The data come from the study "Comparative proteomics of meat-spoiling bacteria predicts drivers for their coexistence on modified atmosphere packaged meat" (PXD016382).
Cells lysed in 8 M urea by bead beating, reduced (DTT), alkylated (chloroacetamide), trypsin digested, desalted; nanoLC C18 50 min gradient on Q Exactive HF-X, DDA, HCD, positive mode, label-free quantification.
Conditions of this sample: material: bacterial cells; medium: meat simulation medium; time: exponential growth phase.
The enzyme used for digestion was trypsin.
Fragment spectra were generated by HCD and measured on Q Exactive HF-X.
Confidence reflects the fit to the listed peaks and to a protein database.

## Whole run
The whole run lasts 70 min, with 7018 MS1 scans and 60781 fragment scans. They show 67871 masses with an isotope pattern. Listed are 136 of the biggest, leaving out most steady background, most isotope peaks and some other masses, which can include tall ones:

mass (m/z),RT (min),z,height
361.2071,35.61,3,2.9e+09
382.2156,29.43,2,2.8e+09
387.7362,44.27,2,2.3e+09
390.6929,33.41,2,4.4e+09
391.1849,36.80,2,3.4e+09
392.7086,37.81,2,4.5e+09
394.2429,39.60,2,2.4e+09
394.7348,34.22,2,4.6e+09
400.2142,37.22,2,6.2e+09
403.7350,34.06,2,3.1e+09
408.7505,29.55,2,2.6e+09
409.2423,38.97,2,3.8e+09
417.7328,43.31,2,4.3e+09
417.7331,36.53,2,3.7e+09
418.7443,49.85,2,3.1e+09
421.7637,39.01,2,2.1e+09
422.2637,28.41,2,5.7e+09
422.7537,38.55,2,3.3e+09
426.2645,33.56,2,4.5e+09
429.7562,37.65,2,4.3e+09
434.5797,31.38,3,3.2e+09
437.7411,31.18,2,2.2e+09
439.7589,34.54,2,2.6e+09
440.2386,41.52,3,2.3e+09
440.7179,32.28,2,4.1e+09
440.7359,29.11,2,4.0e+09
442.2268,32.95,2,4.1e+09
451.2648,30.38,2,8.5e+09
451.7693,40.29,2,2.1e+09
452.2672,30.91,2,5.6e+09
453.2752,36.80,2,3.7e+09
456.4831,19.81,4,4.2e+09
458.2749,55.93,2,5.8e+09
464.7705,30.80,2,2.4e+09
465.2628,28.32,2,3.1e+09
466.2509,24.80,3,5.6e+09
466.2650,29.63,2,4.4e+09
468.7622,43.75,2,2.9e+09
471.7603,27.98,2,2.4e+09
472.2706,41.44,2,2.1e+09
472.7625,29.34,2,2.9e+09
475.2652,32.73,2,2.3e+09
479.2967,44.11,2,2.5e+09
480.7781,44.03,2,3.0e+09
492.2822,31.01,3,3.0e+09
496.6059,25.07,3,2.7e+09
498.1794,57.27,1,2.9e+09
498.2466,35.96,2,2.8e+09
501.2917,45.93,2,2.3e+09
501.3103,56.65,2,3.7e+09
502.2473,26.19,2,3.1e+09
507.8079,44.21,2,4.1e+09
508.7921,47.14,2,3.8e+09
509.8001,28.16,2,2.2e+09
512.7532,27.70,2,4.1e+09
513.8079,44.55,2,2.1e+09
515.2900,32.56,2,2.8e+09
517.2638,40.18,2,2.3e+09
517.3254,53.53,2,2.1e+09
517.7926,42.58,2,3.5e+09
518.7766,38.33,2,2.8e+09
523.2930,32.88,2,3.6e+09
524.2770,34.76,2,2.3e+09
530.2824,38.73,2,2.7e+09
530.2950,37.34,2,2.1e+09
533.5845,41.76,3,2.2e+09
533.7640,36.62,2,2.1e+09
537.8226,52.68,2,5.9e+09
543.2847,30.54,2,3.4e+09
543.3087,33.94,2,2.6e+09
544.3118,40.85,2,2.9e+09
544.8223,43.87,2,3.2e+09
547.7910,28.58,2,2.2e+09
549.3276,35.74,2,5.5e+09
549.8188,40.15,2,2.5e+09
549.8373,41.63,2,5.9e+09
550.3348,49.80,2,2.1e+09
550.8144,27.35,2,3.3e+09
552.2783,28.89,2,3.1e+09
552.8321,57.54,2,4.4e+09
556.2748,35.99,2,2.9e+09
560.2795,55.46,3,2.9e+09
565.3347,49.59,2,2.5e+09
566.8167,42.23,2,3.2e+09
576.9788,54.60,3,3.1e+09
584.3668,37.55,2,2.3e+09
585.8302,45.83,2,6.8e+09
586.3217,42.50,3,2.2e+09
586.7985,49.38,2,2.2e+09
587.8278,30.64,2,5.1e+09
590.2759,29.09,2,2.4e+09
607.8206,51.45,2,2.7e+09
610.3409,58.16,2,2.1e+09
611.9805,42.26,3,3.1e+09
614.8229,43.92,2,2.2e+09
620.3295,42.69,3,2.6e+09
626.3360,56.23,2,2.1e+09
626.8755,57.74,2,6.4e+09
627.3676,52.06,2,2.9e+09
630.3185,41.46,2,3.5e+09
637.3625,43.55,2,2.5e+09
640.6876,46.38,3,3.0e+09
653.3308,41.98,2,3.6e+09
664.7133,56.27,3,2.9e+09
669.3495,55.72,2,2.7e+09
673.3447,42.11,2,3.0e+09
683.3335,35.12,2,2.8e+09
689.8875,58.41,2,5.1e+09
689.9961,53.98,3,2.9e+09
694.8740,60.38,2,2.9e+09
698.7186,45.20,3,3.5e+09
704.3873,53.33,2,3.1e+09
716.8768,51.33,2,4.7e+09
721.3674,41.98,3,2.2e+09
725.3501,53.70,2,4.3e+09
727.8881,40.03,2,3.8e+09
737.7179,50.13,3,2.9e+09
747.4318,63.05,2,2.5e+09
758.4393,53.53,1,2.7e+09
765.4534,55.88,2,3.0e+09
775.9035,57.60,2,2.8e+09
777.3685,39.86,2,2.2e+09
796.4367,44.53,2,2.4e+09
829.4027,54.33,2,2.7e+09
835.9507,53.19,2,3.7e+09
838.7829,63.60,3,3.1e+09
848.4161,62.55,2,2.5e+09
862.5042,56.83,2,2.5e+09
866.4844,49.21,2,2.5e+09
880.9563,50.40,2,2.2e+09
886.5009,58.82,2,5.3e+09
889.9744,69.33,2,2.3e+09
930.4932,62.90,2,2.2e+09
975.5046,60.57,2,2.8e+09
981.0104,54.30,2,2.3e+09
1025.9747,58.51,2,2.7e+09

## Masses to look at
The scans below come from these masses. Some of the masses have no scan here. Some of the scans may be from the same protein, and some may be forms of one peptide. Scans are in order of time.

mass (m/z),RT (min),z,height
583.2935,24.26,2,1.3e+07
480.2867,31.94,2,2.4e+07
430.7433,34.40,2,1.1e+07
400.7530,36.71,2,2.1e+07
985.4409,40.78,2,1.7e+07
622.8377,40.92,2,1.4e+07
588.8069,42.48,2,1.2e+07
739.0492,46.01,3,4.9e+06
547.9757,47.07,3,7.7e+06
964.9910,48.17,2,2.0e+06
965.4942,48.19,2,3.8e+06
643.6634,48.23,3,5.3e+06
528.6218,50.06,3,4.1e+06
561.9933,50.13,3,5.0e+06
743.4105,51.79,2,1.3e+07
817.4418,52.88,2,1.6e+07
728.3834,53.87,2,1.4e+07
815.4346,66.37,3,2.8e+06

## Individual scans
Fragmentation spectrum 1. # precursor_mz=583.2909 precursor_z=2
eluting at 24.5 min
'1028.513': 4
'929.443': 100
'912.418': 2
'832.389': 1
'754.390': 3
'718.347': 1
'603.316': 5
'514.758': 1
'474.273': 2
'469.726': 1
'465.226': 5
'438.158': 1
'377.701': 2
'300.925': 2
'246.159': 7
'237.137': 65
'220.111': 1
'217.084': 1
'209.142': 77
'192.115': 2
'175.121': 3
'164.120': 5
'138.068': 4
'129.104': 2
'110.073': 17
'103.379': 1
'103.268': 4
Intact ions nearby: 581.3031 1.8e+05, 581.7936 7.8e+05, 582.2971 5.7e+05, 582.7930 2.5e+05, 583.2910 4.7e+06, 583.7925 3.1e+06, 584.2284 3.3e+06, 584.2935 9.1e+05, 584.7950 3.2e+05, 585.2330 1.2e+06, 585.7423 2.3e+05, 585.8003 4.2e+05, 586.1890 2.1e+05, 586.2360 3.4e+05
Hits:
1. HVPNDEVEAR: very strong, 99%
From: ABC transporter ATP-binding protein (KII88_08365, A0AB35G127)
Annotated peaks:
- 175.121: y1
- 246.159: y2
- 474.273: y4
- 603.316: y5
- 718.347: y6
- 832.389: y7
- 929.443: y8
- 465.226: y8++
- 1028.513: y9
- 514.758: y9++
- 237.137: b2
- 912.418: y8-NH3
- 209.142: a2
- 110.073: imm H

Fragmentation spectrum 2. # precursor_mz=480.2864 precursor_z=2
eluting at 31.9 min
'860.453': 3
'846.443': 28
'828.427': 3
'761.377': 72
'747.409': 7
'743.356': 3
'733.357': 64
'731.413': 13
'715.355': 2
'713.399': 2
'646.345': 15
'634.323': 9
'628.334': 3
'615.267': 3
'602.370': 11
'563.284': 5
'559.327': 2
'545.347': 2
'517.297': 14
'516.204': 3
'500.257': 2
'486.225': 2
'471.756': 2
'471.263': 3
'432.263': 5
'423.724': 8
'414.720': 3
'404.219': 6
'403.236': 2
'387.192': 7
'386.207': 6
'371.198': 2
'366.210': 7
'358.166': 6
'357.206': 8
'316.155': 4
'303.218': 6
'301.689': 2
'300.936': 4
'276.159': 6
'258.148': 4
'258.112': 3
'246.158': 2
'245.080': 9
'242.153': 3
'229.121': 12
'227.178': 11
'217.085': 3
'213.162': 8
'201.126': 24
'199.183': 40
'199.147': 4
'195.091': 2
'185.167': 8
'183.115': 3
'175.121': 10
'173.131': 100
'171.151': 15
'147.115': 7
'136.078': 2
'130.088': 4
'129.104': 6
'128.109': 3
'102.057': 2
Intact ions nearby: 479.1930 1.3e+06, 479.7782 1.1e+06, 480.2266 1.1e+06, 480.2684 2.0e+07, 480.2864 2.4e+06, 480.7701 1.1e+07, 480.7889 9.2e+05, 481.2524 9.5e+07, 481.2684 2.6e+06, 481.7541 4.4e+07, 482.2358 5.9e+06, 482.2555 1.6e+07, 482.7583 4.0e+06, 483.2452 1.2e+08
Hits:
1. VLIAGASGSGK: strong, 90%
From: ABC transporter ATP-binding protein (KII88_08365, A0AB35G127)
Annotated peaks:
- 147.115: y1
- 563.284: y7
- 634.323: y8
- 747.409: y9
- 213.162: b2
- 129.104: y1-H2O
- 130.088: y1-NH3
- 185.167: a2

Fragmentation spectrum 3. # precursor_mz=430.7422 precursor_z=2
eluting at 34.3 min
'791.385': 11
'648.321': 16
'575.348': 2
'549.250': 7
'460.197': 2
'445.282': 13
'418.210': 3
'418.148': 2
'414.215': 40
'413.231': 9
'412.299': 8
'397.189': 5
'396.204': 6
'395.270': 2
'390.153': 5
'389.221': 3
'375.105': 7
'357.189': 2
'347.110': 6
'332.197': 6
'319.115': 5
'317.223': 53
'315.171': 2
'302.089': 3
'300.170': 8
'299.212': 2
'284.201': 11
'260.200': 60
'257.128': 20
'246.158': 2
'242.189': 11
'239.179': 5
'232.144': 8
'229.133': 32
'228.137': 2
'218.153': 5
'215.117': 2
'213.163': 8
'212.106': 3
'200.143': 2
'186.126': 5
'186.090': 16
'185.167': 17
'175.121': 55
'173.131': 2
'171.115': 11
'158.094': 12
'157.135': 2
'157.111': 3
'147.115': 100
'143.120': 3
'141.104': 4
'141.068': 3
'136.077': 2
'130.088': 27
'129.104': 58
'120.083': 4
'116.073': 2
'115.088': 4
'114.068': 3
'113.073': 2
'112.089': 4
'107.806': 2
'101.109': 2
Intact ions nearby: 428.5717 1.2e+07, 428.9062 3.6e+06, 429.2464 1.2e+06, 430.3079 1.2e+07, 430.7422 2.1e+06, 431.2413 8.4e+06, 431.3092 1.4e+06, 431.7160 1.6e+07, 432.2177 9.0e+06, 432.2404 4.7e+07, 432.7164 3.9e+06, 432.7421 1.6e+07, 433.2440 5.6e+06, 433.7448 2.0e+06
Hits:
1. VIVMADGR: very strong, 99%
From: ABC transporter ATP-binding protein (KII88_08365, A0AB35G127)
Annotated peaks:
- 175.121: y1
- 232.144: y2
- 418.210: y4
- 549.250: y5
- 648.321: y6
- 213.163: b2
- 157.111: y1-H2O
- 158.094: y1-NH3
- 215.117: y2-NH3
- 185.167: a2
- 112.089: imm R-NH3

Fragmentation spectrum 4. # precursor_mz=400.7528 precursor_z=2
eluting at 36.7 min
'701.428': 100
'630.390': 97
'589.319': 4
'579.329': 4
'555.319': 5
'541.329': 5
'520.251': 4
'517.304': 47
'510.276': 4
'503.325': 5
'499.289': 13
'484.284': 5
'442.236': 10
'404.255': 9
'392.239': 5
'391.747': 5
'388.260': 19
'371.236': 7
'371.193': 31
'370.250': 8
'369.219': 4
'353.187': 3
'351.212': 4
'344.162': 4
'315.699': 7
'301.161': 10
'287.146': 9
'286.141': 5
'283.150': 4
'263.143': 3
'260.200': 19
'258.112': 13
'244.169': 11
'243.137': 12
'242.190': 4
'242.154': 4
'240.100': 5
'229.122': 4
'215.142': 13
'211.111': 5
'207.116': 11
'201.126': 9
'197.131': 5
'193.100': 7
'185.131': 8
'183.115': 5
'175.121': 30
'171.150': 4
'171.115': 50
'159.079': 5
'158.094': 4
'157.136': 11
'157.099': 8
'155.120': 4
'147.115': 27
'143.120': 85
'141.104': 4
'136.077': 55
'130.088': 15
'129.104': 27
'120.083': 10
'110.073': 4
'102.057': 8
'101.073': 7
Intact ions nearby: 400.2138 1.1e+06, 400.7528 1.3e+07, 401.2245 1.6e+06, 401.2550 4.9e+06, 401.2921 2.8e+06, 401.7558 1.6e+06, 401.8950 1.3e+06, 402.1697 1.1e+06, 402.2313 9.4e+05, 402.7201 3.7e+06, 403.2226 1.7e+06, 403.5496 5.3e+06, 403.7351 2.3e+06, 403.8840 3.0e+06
Hits:
1. VAIEQLK: strong, 95%
From: ABC transporter ATP-binding protein (KII88_08365, A0AB35G127)
Annotated peaks:
- 147.115: y1
- 260.200: y2
- 388.260: y3
- 517.304: y4
- 630.390: y5
- 315.699: y5++
- 701.428: y6
- 171.115: b2
- 129.104: y1-H2O
- 130.088: y1-NH3
- 242.190: y2-H2O
- 370.250: y3-H2O
- 371.236: y3-NH3
- 499.289: y4-H2O
- 143.120: a2
- 391.747: p-H2O++
- 392.239: p-NH3++
- 157.136: internal AI-CO
- 185.131: internal AI
- 215.142: internal IE-CO
- 240.100: internal EQ-H2O
- 242.154: internal QL
- 243.137: internal IE
- 258.112: internal EQ
- 442.236: internal AIEQ
- 484.284: internal IEQL
- 101.073: imm Q
- 102.057: imm E

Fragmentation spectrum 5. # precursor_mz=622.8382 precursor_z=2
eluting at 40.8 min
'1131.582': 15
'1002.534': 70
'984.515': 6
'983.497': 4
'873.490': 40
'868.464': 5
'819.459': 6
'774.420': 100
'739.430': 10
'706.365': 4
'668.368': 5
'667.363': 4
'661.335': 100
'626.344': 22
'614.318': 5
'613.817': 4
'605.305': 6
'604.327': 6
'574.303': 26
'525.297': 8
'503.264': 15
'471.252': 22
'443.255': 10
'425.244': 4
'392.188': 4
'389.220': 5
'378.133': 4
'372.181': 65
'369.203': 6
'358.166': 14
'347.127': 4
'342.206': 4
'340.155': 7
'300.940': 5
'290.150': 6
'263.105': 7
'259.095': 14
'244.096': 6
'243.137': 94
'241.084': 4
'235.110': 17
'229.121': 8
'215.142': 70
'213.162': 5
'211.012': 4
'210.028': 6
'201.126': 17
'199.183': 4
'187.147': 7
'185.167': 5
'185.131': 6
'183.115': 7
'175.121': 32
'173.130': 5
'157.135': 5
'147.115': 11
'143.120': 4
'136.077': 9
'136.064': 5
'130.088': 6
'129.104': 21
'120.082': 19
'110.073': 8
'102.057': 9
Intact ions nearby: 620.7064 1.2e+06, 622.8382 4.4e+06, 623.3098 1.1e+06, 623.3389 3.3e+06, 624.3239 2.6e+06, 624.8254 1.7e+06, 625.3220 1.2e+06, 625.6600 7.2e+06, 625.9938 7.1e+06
Hits:
1. IEEVLSANVDR: very strong, 99%
From: ABC transporter ATP-binding protein (KII88_08365, A0AB35G127)
Annotated peaks:
- 175.121: y1
- 290.150: y2
- 389.220: y3
- 503.264: y4
- 574.303: y5
- 661.335: y6
- 774.420: y7
- 873.490: y8
- 1002.534: y9
- 1131.582: y10
- 243.137: b2
- 372.181: b3
- 471.252: b4
- 984.515: y9-H2O
- 215.142: a2
- 443.255: a4
- 614.318: p-NH3++
- 173.130: internal LS-CO
- 183.115: internal LS-H2O
- 185.167: internal VL-CO
- 201.126: internal LS
- 213.162: internal VL
- 229.121: internal EV
- 241.084: internal EE-H2O
- 259.095: internal EE
- 340.155: internal EEV-H2O
- 342.206: internal EVL
- 358.166: internal EEV
- 102.057: imm E

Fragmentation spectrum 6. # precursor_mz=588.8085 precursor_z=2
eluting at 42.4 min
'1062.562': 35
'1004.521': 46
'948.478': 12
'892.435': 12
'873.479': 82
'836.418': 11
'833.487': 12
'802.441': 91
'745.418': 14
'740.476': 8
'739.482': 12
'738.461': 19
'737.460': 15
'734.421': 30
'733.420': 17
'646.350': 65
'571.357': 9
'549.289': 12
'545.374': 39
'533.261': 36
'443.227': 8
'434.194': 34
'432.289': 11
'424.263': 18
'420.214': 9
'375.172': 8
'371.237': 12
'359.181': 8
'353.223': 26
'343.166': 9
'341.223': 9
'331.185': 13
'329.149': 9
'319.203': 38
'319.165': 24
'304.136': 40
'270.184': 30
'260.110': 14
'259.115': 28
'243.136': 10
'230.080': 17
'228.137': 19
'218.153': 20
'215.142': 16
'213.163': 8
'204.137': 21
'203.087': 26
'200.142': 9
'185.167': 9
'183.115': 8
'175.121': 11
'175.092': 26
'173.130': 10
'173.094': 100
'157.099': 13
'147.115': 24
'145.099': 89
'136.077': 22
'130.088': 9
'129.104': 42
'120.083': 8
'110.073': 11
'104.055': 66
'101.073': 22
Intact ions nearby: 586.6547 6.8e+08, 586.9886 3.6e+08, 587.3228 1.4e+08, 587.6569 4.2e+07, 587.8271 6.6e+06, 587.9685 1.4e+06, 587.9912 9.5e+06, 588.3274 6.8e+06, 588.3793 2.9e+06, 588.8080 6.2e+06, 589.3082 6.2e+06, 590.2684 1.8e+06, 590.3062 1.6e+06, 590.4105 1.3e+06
Hits:
1. TAMAGVLVDDGK: very strong, 99%
From: ABC transporter ATP-binding protein (KII88_08365, A0AB35G127)
Annotated peaks:
- 147.115: y1
- 204.137: y2
- 319.165: y3
- 434.194: y4
- 533.261: y5
- 646.350: y6
- 745.418: y7
- 802.441: y8
- 873.479: y9
- 1004.521: y10
- 173.094: b2
- 304.136: b3
- 375.172: b4
- 129.104: y1-H2O
- 130.088: y1-NH3
- 145.099: a2
- 157.099: internal GV
- 175.092: internal AM-CO
- 185.167: internal VL-CO
- 203.087: internal AM
- 213.163: internal VL
- 228.137: internal AGV
- 260.110: internal MAG
- 270.184: internal GVL
- 341.223: internal AGVL
- 359.181: internal MAGV
- 104.055: imm M

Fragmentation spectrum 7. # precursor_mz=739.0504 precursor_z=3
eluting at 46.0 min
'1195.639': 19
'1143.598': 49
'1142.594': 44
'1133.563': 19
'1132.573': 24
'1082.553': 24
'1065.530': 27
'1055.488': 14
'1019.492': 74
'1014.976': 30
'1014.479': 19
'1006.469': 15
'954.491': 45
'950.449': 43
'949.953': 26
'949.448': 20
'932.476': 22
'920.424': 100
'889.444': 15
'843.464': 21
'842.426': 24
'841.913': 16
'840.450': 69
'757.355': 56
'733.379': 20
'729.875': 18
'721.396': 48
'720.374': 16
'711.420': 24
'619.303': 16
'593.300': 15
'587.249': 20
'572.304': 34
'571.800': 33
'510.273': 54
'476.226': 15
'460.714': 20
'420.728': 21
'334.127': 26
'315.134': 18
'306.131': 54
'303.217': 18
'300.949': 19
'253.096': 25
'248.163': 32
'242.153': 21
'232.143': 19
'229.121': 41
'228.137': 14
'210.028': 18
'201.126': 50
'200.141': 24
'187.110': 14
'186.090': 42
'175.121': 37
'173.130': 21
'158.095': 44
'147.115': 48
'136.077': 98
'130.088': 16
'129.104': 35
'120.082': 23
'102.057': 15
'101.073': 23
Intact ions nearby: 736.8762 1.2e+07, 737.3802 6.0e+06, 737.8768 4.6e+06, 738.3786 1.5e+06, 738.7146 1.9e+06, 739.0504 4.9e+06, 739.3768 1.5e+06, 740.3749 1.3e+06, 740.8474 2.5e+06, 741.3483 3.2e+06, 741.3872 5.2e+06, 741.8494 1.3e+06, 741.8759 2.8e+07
Hits:
1. ERADDIGYVLQNPNHMITK at M+1: very strong, 99%
From: ABC transporter ATP-binding protein (KII88_08365, A0AB35G127)
Annotated peaks:
- 147.115: y1
- 248.163: y2
- 840.450: y7
- 420.728: y7++
- 954.491: y8
- 1082.553: y9
- 1195.639: y10
- 587.249: b5
- 757.355: b7
- 920.424: b8
- 460.714: b8++
- 1019.492: b9
- 1132.573: b10
- 129.104: y1-H2O
- 130.088: y1-NH3
- 1065.530: y9-NH3
- 102.057: a1
- 101.073: imm Q
- 136.077: imm Y

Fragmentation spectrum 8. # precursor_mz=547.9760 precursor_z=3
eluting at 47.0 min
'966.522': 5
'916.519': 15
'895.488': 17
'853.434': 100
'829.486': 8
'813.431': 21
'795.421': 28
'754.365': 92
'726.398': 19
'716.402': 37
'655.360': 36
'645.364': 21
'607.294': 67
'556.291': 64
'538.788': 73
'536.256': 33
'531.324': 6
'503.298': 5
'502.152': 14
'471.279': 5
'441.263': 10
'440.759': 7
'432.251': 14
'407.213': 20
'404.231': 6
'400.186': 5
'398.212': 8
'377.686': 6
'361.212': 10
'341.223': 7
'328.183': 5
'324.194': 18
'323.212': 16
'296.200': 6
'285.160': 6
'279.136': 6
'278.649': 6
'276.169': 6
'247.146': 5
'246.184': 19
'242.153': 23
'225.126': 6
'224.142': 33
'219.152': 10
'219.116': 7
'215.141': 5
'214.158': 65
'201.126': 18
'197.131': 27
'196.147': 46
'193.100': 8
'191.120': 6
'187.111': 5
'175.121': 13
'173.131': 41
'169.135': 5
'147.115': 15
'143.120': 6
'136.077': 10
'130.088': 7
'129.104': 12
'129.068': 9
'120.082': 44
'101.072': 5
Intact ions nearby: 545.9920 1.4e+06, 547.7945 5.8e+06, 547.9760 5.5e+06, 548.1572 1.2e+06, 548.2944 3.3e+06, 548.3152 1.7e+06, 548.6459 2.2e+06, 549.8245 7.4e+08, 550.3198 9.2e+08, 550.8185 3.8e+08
Hits:
1. RANVDVASLANVADVK: very strong, 99%
From: ABC transporter ATP-binding protein (KII88_08365, A0AB35G127)
Annotated peaks:
- 147.115: y1
- 246.184: y2
- 361.212: y3
- 432.251: y4
- 531.324: y5
- 645.364: y6
- 716.402: y7
- 829.486: y8
- 916.519: y9
- 441.263: b4
- 556.291: b5
- 278.649: b5++
- 655.360: b6
- 328.183: b6++
- 726.398: b7
- 813.431: b8
- 129.104: y1-H2O
- 130.088: y1-NH3
- 795.421: b8-H2O
- 398.212: b8-H2O++
- 285.160: internal ANV
- 400.186: internal ANVD
Apparently also in the isolation window: QIVFAEMTR (2+, m/z 547.79): y1 175.121, b2 242.153, y2 276.169, b3 341.223, y3 407.213, y4 536.256, y5 607.294, y6 754.365, y7 853.434, y8 966.522

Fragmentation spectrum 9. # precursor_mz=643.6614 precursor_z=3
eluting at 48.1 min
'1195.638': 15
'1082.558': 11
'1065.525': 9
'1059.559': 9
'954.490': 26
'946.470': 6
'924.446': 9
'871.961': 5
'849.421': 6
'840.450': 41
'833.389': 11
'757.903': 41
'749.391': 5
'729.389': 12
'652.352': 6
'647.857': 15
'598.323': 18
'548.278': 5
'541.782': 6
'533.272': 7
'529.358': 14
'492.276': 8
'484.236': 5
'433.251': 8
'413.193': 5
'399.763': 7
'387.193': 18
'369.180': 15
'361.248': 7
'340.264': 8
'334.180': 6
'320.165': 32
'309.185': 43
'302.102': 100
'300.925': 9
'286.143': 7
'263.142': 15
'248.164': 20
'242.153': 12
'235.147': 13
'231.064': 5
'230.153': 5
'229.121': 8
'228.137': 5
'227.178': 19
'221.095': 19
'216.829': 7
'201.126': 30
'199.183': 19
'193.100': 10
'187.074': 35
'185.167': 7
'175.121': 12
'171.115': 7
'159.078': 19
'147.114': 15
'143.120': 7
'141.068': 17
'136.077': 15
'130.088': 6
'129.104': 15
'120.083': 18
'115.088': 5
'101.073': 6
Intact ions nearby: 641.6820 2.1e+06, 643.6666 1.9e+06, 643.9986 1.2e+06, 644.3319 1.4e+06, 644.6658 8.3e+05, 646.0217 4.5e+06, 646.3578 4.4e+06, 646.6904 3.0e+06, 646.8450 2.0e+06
Hits:
1. ADDIGYVLQNPNHMITK: strong, 90%
From: ABC transporter ATP-binding protein (KII88_08365, A0AB35G127)
Annotated peaks:
- 147.114: y1
- 248.164: y2
- 361.248: y3
- 840.450: y7
- 954.490: y8
- 1082.558: y9
- 541.782: y9++
- 1195.638: y10
- 598.323: y10++
- 647.857: y11++
- 729.389: y12++
- 757.903: y13++
- 871.961: y15++
- 187.074: b2
- 302.102: b3
- 129.104: y1-H2O
- 130.088: y1-NH3
- 230.153: y2-H2O
- 1065.525: y9-NH3
- 533.272: y9-NH3++
- 749.391: y13-NH3++
- 159.078: a2
- 143.120: internal IG-CO
- 171.115: internal IG
- 193.100: internal GY-CO
- 201.126: internal DI-CO
- 221.095: internal GY
- 229.121: internal DI
- 231.064: internal DD
- 235.147: internal YV-CO
- 242.153: internal LQ
- 263.142: internal YV
- 286.143: internal DIG
- 320.165: internal GYV
- 334.180: internal IGY
- 433.251: internal IGYV
- 101.073: imm Q
- 136.077: imm Y

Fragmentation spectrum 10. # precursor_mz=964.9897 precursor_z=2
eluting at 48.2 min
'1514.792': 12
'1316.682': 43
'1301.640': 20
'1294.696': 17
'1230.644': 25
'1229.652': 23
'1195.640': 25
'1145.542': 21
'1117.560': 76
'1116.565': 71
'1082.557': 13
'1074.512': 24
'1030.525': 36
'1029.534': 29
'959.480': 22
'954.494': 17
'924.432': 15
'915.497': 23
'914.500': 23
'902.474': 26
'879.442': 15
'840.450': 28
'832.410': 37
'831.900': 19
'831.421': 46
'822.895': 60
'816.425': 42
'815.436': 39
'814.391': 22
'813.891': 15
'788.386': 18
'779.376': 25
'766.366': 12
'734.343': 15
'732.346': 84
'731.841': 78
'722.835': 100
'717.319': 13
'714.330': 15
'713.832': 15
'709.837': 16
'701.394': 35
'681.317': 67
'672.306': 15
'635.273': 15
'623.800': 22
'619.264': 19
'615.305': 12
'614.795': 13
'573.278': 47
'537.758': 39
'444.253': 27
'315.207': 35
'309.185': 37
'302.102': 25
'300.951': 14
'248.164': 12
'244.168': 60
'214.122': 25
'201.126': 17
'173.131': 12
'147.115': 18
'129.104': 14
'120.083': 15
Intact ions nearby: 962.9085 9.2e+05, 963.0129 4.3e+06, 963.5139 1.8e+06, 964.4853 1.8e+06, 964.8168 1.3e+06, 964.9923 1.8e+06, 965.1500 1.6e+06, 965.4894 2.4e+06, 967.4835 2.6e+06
Same neutral mass as scan 9, in a different charge state and at about the same time. Recurring here: that scan's b3, y1, y2, y7, y8, y9 and y10.
Hits:
1. ADDIGYVLQNPNHMITK: strong, 90%
From: ABC transporter ATP-binding protein (KII88_08365, A0AB35G127)
Annotated peaks:
- 147.115: y1
- 248.164: y2
- 840.450: y7
- 954.494: y8
- 1082.557: y9
- 1195.640: y10
- 1294.696: y11
- 1514.792: y13
- 302.102: b3
- 635.273: b6
- 734.343: b7
- 129.104: y1-H2O
- 832.410: b15-H2O++
Apparently also in the isolation window: TQDHHIVQDATDTLSLSDVNGSIEAPK (3+, m/z 964.49): y2 244.168, y3 315.207, y4 444.253, b5 619.264, y7 701.394, b6 732.346, y8 815.436, b7 831.421, y9 914.500, b8 959.480, y10 1029.534, b9 1074.512, y11 1116.565, b10 1145.542, y12 1229.652, y13 1316.682

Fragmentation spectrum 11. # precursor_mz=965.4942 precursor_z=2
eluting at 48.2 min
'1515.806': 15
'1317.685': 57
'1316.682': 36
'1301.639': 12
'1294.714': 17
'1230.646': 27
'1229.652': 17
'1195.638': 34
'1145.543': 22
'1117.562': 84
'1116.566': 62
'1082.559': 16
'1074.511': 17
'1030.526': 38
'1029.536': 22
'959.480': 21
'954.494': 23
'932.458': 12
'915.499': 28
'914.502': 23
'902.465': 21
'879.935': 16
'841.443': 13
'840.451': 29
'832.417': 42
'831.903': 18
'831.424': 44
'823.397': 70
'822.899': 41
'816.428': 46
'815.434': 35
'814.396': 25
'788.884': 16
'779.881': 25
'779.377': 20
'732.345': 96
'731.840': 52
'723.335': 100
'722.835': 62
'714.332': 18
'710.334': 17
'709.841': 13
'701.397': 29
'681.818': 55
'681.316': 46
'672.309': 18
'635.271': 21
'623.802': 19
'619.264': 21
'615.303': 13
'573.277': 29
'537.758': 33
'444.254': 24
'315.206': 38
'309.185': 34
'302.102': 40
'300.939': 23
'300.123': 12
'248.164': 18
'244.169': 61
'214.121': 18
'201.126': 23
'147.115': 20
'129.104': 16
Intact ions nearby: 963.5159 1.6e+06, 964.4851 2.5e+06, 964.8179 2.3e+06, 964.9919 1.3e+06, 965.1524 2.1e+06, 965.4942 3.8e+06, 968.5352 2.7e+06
Hits:
1. ADDIGYVLQNPNHMITK at M+1: strong, 95%
From: ABC transporter ATP-binding protein (KII88_08365, A0AB35G127)
Annotated peaks:
- 147.115: y1
- 248.164: y2
- 840.451: y7
- 954.494: y8
- 1082.559: y9
- 1195.638: y10
- 1294.714: y11
- 302.102: b3
- 635.271: b6
- 129.104: y1-H2O
- 832.417: b15-H2O++

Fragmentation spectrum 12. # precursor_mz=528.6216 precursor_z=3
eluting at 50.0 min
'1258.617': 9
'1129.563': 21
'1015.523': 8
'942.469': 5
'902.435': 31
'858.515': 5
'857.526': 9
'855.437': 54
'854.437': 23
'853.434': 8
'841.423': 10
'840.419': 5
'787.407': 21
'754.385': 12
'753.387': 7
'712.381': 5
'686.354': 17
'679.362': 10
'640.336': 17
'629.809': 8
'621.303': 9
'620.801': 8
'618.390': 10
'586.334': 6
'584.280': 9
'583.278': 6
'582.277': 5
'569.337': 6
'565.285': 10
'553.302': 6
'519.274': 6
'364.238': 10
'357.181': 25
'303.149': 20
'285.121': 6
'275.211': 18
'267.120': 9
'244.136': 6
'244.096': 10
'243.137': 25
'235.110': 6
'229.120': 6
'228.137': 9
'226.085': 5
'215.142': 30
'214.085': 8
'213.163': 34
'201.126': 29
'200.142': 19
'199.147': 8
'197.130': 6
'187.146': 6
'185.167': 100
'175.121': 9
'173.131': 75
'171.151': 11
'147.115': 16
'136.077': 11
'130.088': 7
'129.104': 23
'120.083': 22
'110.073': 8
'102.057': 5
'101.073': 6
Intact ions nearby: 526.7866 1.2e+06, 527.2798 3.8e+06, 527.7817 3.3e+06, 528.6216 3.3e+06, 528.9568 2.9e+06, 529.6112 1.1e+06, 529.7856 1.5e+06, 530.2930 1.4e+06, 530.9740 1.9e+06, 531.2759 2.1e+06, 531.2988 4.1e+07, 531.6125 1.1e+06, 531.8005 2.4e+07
Hits:
1. LVIENIDFSYDKK: very strong, 99%
From: ABC transporter ATP-binding protein (KII88_08365, A0AB35G127)
Annotated peaks:
- 147.115: y1
- 275.211: y2
- 553.302: y4
- 640.336: y5
- 787.407: y6
- 902.435: y7
- 1015.523: y8
- 1129.563: y9
- 565.285: y9++
- 1258.617: y10
- 629.809: y10++
- 686.354: y11++
- 213.163: b2
- 569.337: b5
- 129.104: y1-H2O
- 130.088: y1-NH3
- 620.801: y10-H2O++
- 621.303: y10-NH3++
- 185.167: a2
- 357.181: internal IEN
- 102.057: imm E
- 120.083: imm F
- 136.077: imm Y

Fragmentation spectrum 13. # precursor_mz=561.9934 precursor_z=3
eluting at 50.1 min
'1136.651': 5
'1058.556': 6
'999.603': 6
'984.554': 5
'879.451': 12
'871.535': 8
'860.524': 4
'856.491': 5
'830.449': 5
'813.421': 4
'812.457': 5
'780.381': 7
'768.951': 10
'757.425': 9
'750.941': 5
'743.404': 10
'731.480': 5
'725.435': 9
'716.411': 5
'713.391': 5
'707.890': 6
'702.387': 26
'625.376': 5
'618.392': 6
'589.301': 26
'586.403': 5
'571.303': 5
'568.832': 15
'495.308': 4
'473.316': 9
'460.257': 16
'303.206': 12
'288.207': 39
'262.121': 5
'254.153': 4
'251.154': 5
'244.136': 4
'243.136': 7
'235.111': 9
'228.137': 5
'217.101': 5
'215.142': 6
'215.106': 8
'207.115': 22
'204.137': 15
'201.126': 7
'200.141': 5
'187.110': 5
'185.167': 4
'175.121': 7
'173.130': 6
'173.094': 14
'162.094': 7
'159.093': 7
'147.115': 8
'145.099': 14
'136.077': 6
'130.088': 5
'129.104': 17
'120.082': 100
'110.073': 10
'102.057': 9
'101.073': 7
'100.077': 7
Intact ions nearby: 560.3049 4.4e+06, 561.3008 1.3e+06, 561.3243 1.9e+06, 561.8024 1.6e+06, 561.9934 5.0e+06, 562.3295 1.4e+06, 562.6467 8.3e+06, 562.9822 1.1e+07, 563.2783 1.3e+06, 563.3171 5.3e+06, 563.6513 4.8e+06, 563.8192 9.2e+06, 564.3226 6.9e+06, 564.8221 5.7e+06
Hits:
1. FSTVIHQGEVLGIVGK: very strong, 99%
From: ABC transporter ATP-binding protein (KII88_08365, A0AB35G127)
Annotated peaks:
- 147.115: y1
- 204.137: y2
- 303.206: y3
- 473.316: y5
- 586.403: y6
- 871.535: y9
- 999.603: y10
- 1136.651: y11
- 568.832: y11++
- 625.376: y12++
- 725.435: y14++
- 768.951: y15++
- 235.111: b2
- 129.104: y1-H2O
- 130.088: y1-NH3
- 187.110: y2-NH3
- 217.101: b2-H2O
- 207.115: a2
- 173.130: internal TV-CO
- 201.126: internal TV
- 251.154: internal IH
- 101.073: imm Q
- 102.057: imm E
- 110.073: imm H
- 120.082: imm F
Apparently also in the isolation window: ATVDKLDLQLEGDLR (3+, m/z 562.65): b2 173.094, y1 175.121, y2 288.207, y4 460.257, y5 589.301, y6 702.387, b7 743.404, y7 830.449, b8 856.491, b9 984.554, y9 1058.556

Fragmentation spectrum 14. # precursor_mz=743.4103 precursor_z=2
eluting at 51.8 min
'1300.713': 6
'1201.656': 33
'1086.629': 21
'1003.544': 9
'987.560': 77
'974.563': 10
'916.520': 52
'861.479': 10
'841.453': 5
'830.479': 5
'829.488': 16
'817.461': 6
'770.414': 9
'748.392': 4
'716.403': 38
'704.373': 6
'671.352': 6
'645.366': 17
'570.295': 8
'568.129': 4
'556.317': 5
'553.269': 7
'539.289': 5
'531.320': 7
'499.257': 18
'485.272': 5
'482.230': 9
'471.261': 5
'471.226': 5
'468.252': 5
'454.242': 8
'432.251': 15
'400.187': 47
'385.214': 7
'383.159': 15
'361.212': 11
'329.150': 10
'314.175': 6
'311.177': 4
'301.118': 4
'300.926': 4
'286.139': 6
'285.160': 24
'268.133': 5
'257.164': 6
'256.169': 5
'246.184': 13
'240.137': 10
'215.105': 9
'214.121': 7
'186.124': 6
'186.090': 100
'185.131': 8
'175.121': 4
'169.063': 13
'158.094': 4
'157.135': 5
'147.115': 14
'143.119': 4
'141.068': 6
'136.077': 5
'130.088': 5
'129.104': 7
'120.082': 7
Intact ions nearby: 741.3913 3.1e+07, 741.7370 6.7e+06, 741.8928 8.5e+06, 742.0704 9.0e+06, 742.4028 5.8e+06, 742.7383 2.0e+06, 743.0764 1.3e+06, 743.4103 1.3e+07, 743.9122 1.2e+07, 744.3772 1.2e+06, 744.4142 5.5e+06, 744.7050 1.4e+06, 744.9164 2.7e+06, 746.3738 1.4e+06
Against scan 8, the neutral mass is about 156.10 Da lighter. The peaks in common include scan 8's y2, y3, y4, y5, y6, y7, y8 and y9. Moved by the same mass: that scan's b4 to 285.160 (b3 here), b5 to 400.187 (b4 here), b6 to 499.257 (b5 here), b7 to 570.295 (b6 here).
Hits:
1. ANVDVASLANVADVK: very strong, 99%
From: ABC transporter ATP-binding protein (KII88_08365, A0AB35G127)
Annotated peaks:
- 147.115: y1
- 246.184: y2
- 361.212: y3
- 432.251: y4
- 531.320: y5
- 645.366: y6
- 716.403: y7
- 829.488: y8
- 916.520: y9
- 987.560: y10
- 1086.629: y11
- 1201.656: y12
- 186.090: b2
- 285.160: b3
- 400.187: b4
- 499.257: b5
- 570.295: b6
- 770.414: b8
- 841.453: b9
- 129.104: y1-H2O
- 130.088: y1-NH3
- 169.063: b2-NH3
- 268.133: b3-NH3
- 383.159: b4-NH3
- 482.230: b5-NH3
- 553.269: b6-NH3
- 158.094: a2
- 257.164: a3
- 471.261: a5
- 157.135: internal LA-CO
- 185.131: internal LA
- 186.124: internal NV-CO
- 214.121: internal NV
- 215.105: internal VD
- 314.175: internal VDV
- 329.150: internal NVD
- 385.214: internal VDVA

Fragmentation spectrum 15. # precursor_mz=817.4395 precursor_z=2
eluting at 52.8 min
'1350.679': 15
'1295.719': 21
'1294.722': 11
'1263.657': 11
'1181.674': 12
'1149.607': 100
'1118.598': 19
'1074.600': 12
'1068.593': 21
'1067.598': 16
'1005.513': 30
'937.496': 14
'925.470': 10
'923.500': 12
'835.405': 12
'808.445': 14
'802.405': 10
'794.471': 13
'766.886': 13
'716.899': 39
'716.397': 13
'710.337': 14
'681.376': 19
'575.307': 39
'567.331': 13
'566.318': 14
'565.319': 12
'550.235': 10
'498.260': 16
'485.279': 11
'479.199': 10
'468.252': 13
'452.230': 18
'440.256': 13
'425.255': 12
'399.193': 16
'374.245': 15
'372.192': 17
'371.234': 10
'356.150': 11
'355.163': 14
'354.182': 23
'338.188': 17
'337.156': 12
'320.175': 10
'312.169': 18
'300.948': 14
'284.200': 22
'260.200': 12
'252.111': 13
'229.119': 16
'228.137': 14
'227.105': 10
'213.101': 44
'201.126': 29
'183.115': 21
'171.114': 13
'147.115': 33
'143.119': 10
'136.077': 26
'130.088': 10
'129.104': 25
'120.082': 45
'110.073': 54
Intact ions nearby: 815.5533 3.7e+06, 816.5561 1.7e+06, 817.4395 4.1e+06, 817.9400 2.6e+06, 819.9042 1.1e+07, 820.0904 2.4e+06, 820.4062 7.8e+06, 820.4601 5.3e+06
Hits:
1. LGISNPEELNAAIVHG: very strong, 99%
From: ABC transporter ATP-binding protein (KII88_08365, A0AB35G127)
Annotated peaks:
- 213.101: y2
- 312.169: y3
- 425.255: y4
- 567.331: y6
- 681.376: y7
- 794.471: y8
- 923.500: y9
- 1149.607: y11
- 575.307: y11++
- 1263.657: y12
- 1350.679: y13
- 171.114: b2
- 284.200: b3
- 371.234: b4
- 485.279: b5
- 468.252: b5-NH3
- 143.119: a2
- 808.445: p-H2O++
- 356.150: internal PEE
- 372.192: internal GISN
- 110.073: imm H

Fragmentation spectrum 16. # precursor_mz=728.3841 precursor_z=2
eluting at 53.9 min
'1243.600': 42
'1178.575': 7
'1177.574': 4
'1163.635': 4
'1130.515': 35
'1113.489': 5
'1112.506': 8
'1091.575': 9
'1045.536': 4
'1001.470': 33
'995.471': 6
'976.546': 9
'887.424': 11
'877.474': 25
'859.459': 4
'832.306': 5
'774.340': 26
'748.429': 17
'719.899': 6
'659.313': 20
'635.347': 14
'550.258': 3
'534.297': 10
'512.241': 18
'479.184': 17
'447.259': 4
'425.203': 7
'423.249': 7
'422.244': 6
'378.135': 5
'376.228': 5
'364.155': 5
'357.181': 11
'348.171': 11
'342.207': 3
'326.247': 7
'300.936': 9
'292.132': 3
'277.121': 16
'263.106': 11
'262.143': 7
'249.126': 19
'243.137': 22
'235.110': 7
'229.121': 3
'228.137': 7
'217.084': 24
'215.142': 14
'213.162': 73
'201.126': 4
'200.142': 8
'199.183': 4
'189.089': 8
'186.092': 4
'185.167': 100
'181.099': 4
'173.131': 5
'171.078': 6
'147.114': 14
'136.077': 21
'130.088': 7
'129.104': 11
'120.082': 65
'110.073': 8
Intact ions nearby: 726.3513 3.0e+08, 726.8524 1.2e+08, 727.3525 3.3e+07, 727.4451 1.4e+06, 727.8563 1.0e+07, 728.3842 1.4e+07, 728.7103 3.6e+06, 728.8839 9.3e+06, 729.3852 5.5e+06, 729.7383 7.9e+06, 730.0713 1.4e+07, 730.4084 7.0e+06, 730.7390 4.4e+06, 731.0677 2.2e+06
Against scan 12, the neutral mass is about 128.09 Da lighter. Shared peaks include that scan's b2 and y1. Moved by the same mass: that scan's y5 to 512.241 (y4 here), y6 to 659.313 (y5 here), y7 to 774.340 (y6 here), y8 to 887.424 (y7 here), y9 to 1001.470 (y8 here).
Hits:
1. LVIENIDFSYDK: very strong, 99%
From: ABC transporter ATP-binding protein (KII88_08365, A0AB35G127)
Annotated peaks:
- 147.114: y1
- 262.143: y2
- 512.241: y4
- 659.313: y5
- 774.340: y6
- 887.424: y7
- 1001.470: y8
- 1130.515: y9
- 1243.600: y10
- 213.162: b2
- 326.247: b3
- 129.104: y1-H2O
- 130.088: y1-NH3
- 1112.506: y9-H2O
- 1113.489: y9-NH3
- 185.167: a2
- 200.142: internal NI-CO
- 201.126: internal ID-CO
- 215.142: internal IE-CO
- 228.137: internal NI
- 229.121: internal ID
- 235.110: internal FS
- 243.137: internal IE
- 263.106: internal DF
- 342.207: internal VIE
- 357.181: internal IEN
- 120.082: imm F
- 136.077: imm Y
Apparently also in the isolation window: TDFDVELTSAGTAK (2+, m/z 727.86): b2 217.084, b3 364.155, y5 447.259, b4 479.184, y6 534.297, y7 635.347, y8 748.429, y9 877.474, y10 976.546, y11 1091.575

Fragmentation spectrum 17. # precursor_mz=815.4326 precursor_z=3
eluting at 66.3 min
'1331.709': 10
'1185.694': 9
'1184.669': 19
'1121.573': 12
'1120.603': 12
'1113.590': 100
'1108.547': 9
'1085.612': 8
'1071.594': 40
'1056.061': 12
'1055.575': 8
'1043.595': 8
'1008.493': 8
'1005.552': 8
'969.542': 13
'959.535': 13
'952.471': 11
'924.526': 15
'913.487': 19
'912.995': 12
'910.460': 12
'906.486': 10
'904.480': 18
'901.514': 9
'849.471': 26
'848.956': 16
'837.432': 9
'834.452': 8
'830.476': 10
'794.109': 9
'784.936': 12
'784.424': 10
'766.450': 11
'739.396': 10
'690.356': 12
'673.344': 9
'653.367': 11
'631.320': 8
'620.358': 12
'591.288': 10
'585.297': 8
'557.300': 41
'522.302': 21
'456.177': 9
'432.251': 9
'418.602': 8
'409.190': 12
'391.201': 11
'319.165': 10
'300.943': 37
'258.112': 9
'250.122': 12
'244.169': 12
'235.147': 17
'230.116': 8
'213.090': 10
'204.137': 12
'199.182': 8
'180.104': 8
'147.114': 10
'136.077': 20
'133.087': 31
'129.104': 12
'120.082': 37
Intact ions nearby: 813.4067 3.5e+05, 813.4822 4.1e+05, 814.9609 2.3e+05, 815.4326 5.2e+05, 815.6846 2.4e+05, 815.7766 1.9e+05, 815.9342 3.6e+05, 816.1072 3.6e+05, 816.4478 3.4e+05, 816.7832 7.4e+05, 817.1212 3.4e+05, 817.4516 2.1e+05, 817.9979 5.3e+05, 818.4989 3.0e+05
Hits:
1. TTLSHLLTGFLM(ox)PDAGDILLDGK: strong, 90%
From: ABC transporter ATP-binding protein (KII88_08365, A0AB35G127)
Annotated peaks:
- 147.114: y1
- 204.137: y2
- 319.165: y3
- 432.251: y4
- 830.476: y8
- 901.514: y9
- 1113.590: y11
- 557.300: y11++
- 653.367: b6
- 766.450: b7
- 924.526: b9
- 1071.594: b10
- 1184.669: b11
- 1331.709: b12
- 129.104: y1-H2O
- 1056.061: y20-H2O++
- 1043.595: a10
- 794.109: p-CH4SO+++
- 213.090: internal PD
- 456.177: internal PDAGD
- 120.082: imm F

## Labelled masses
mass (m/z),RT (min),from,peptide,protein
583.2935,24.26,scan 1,HVPNDEVEAR,ABC transporter ATP-binding protein (A0AB35G127)
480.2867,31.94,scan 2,VLIAGASGSGK,ABC transporter ATP-binding protein (A0AB35G127)
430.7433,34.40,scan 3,VIVMADGR,ABC transporter ATP-binding protein (A0AB35G127)
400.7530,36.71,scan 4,VAIEQLK,ABC transporter ATP-binding protein (A0AB35G127)
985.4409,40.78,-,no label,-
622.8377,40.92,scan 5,IEEVLSANVDR,ABC transporter ATP-binding protein (A0AB35G127)
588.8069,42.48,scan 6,TAMAGVLVDDGK,ABC transporter ATP-binding protein (A0AB35G127)
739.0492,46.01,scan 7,ERADDIGYVLQNPNHMITK at M+1,ABC transporter ATP-binding protein (A0AB35G127)
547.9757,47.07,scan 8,RANVDVASLANVADVK,ABC transporter ATP-binding protein (A0AB35G127)
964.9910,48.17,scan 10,ADDIGYVLQNPNHMITK,ABC transporter ATP-binding protein (A0AB35G127)
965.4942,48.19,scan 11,ADDIGYVLQNPNHMITK at M+1,ABC transporter ATP-binding protein (A0AB35G127)
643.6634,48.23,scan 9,ADDIGYVLQNPNHMITK,ABC transporter ATP-binding protein (A0AB35G127)
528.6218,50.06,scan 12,LVIENIDFSYDKK,ABC transporter ATP-binding protein (A0AB35G127)
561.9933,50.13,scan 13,FSTVIHQGEVLGIVGK,ABC transporter ATP-binding protein (A0AB35G127)
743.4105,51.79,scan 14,ANVDVASLANVADVK,ABC transporter ATP-binding protein (A0AB35G127)
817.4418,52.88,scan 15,LGISNPEELNAAIVHG,ABC transporter ATP-binding protein (A0AB35G127)
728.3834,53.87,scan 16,LVIENIDFSYDK,ABC transporter ATP-binding protein (A0AB35G127)
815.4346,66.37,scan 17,TTLSHLLTGFLM(ox)PDAGDILLDGK,ABC transporter ATP-binding protein (A0AB35G127)

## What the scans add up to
- Scans 1, 2, 3, 4, 5, 6, 7, 8, 9, 10, 11, 12, 13, 14, 15, 16 and 17: 15 peptides of ABC transporter ATP-binding protein (KII88_08365, A0AB35G127). These scans cover residues 36-46, 154-165, 206-224, 256-271, 280-286, 299-311, 318-333, 339-361, 370-388, 403-412 and 544-559 of its 559 residues.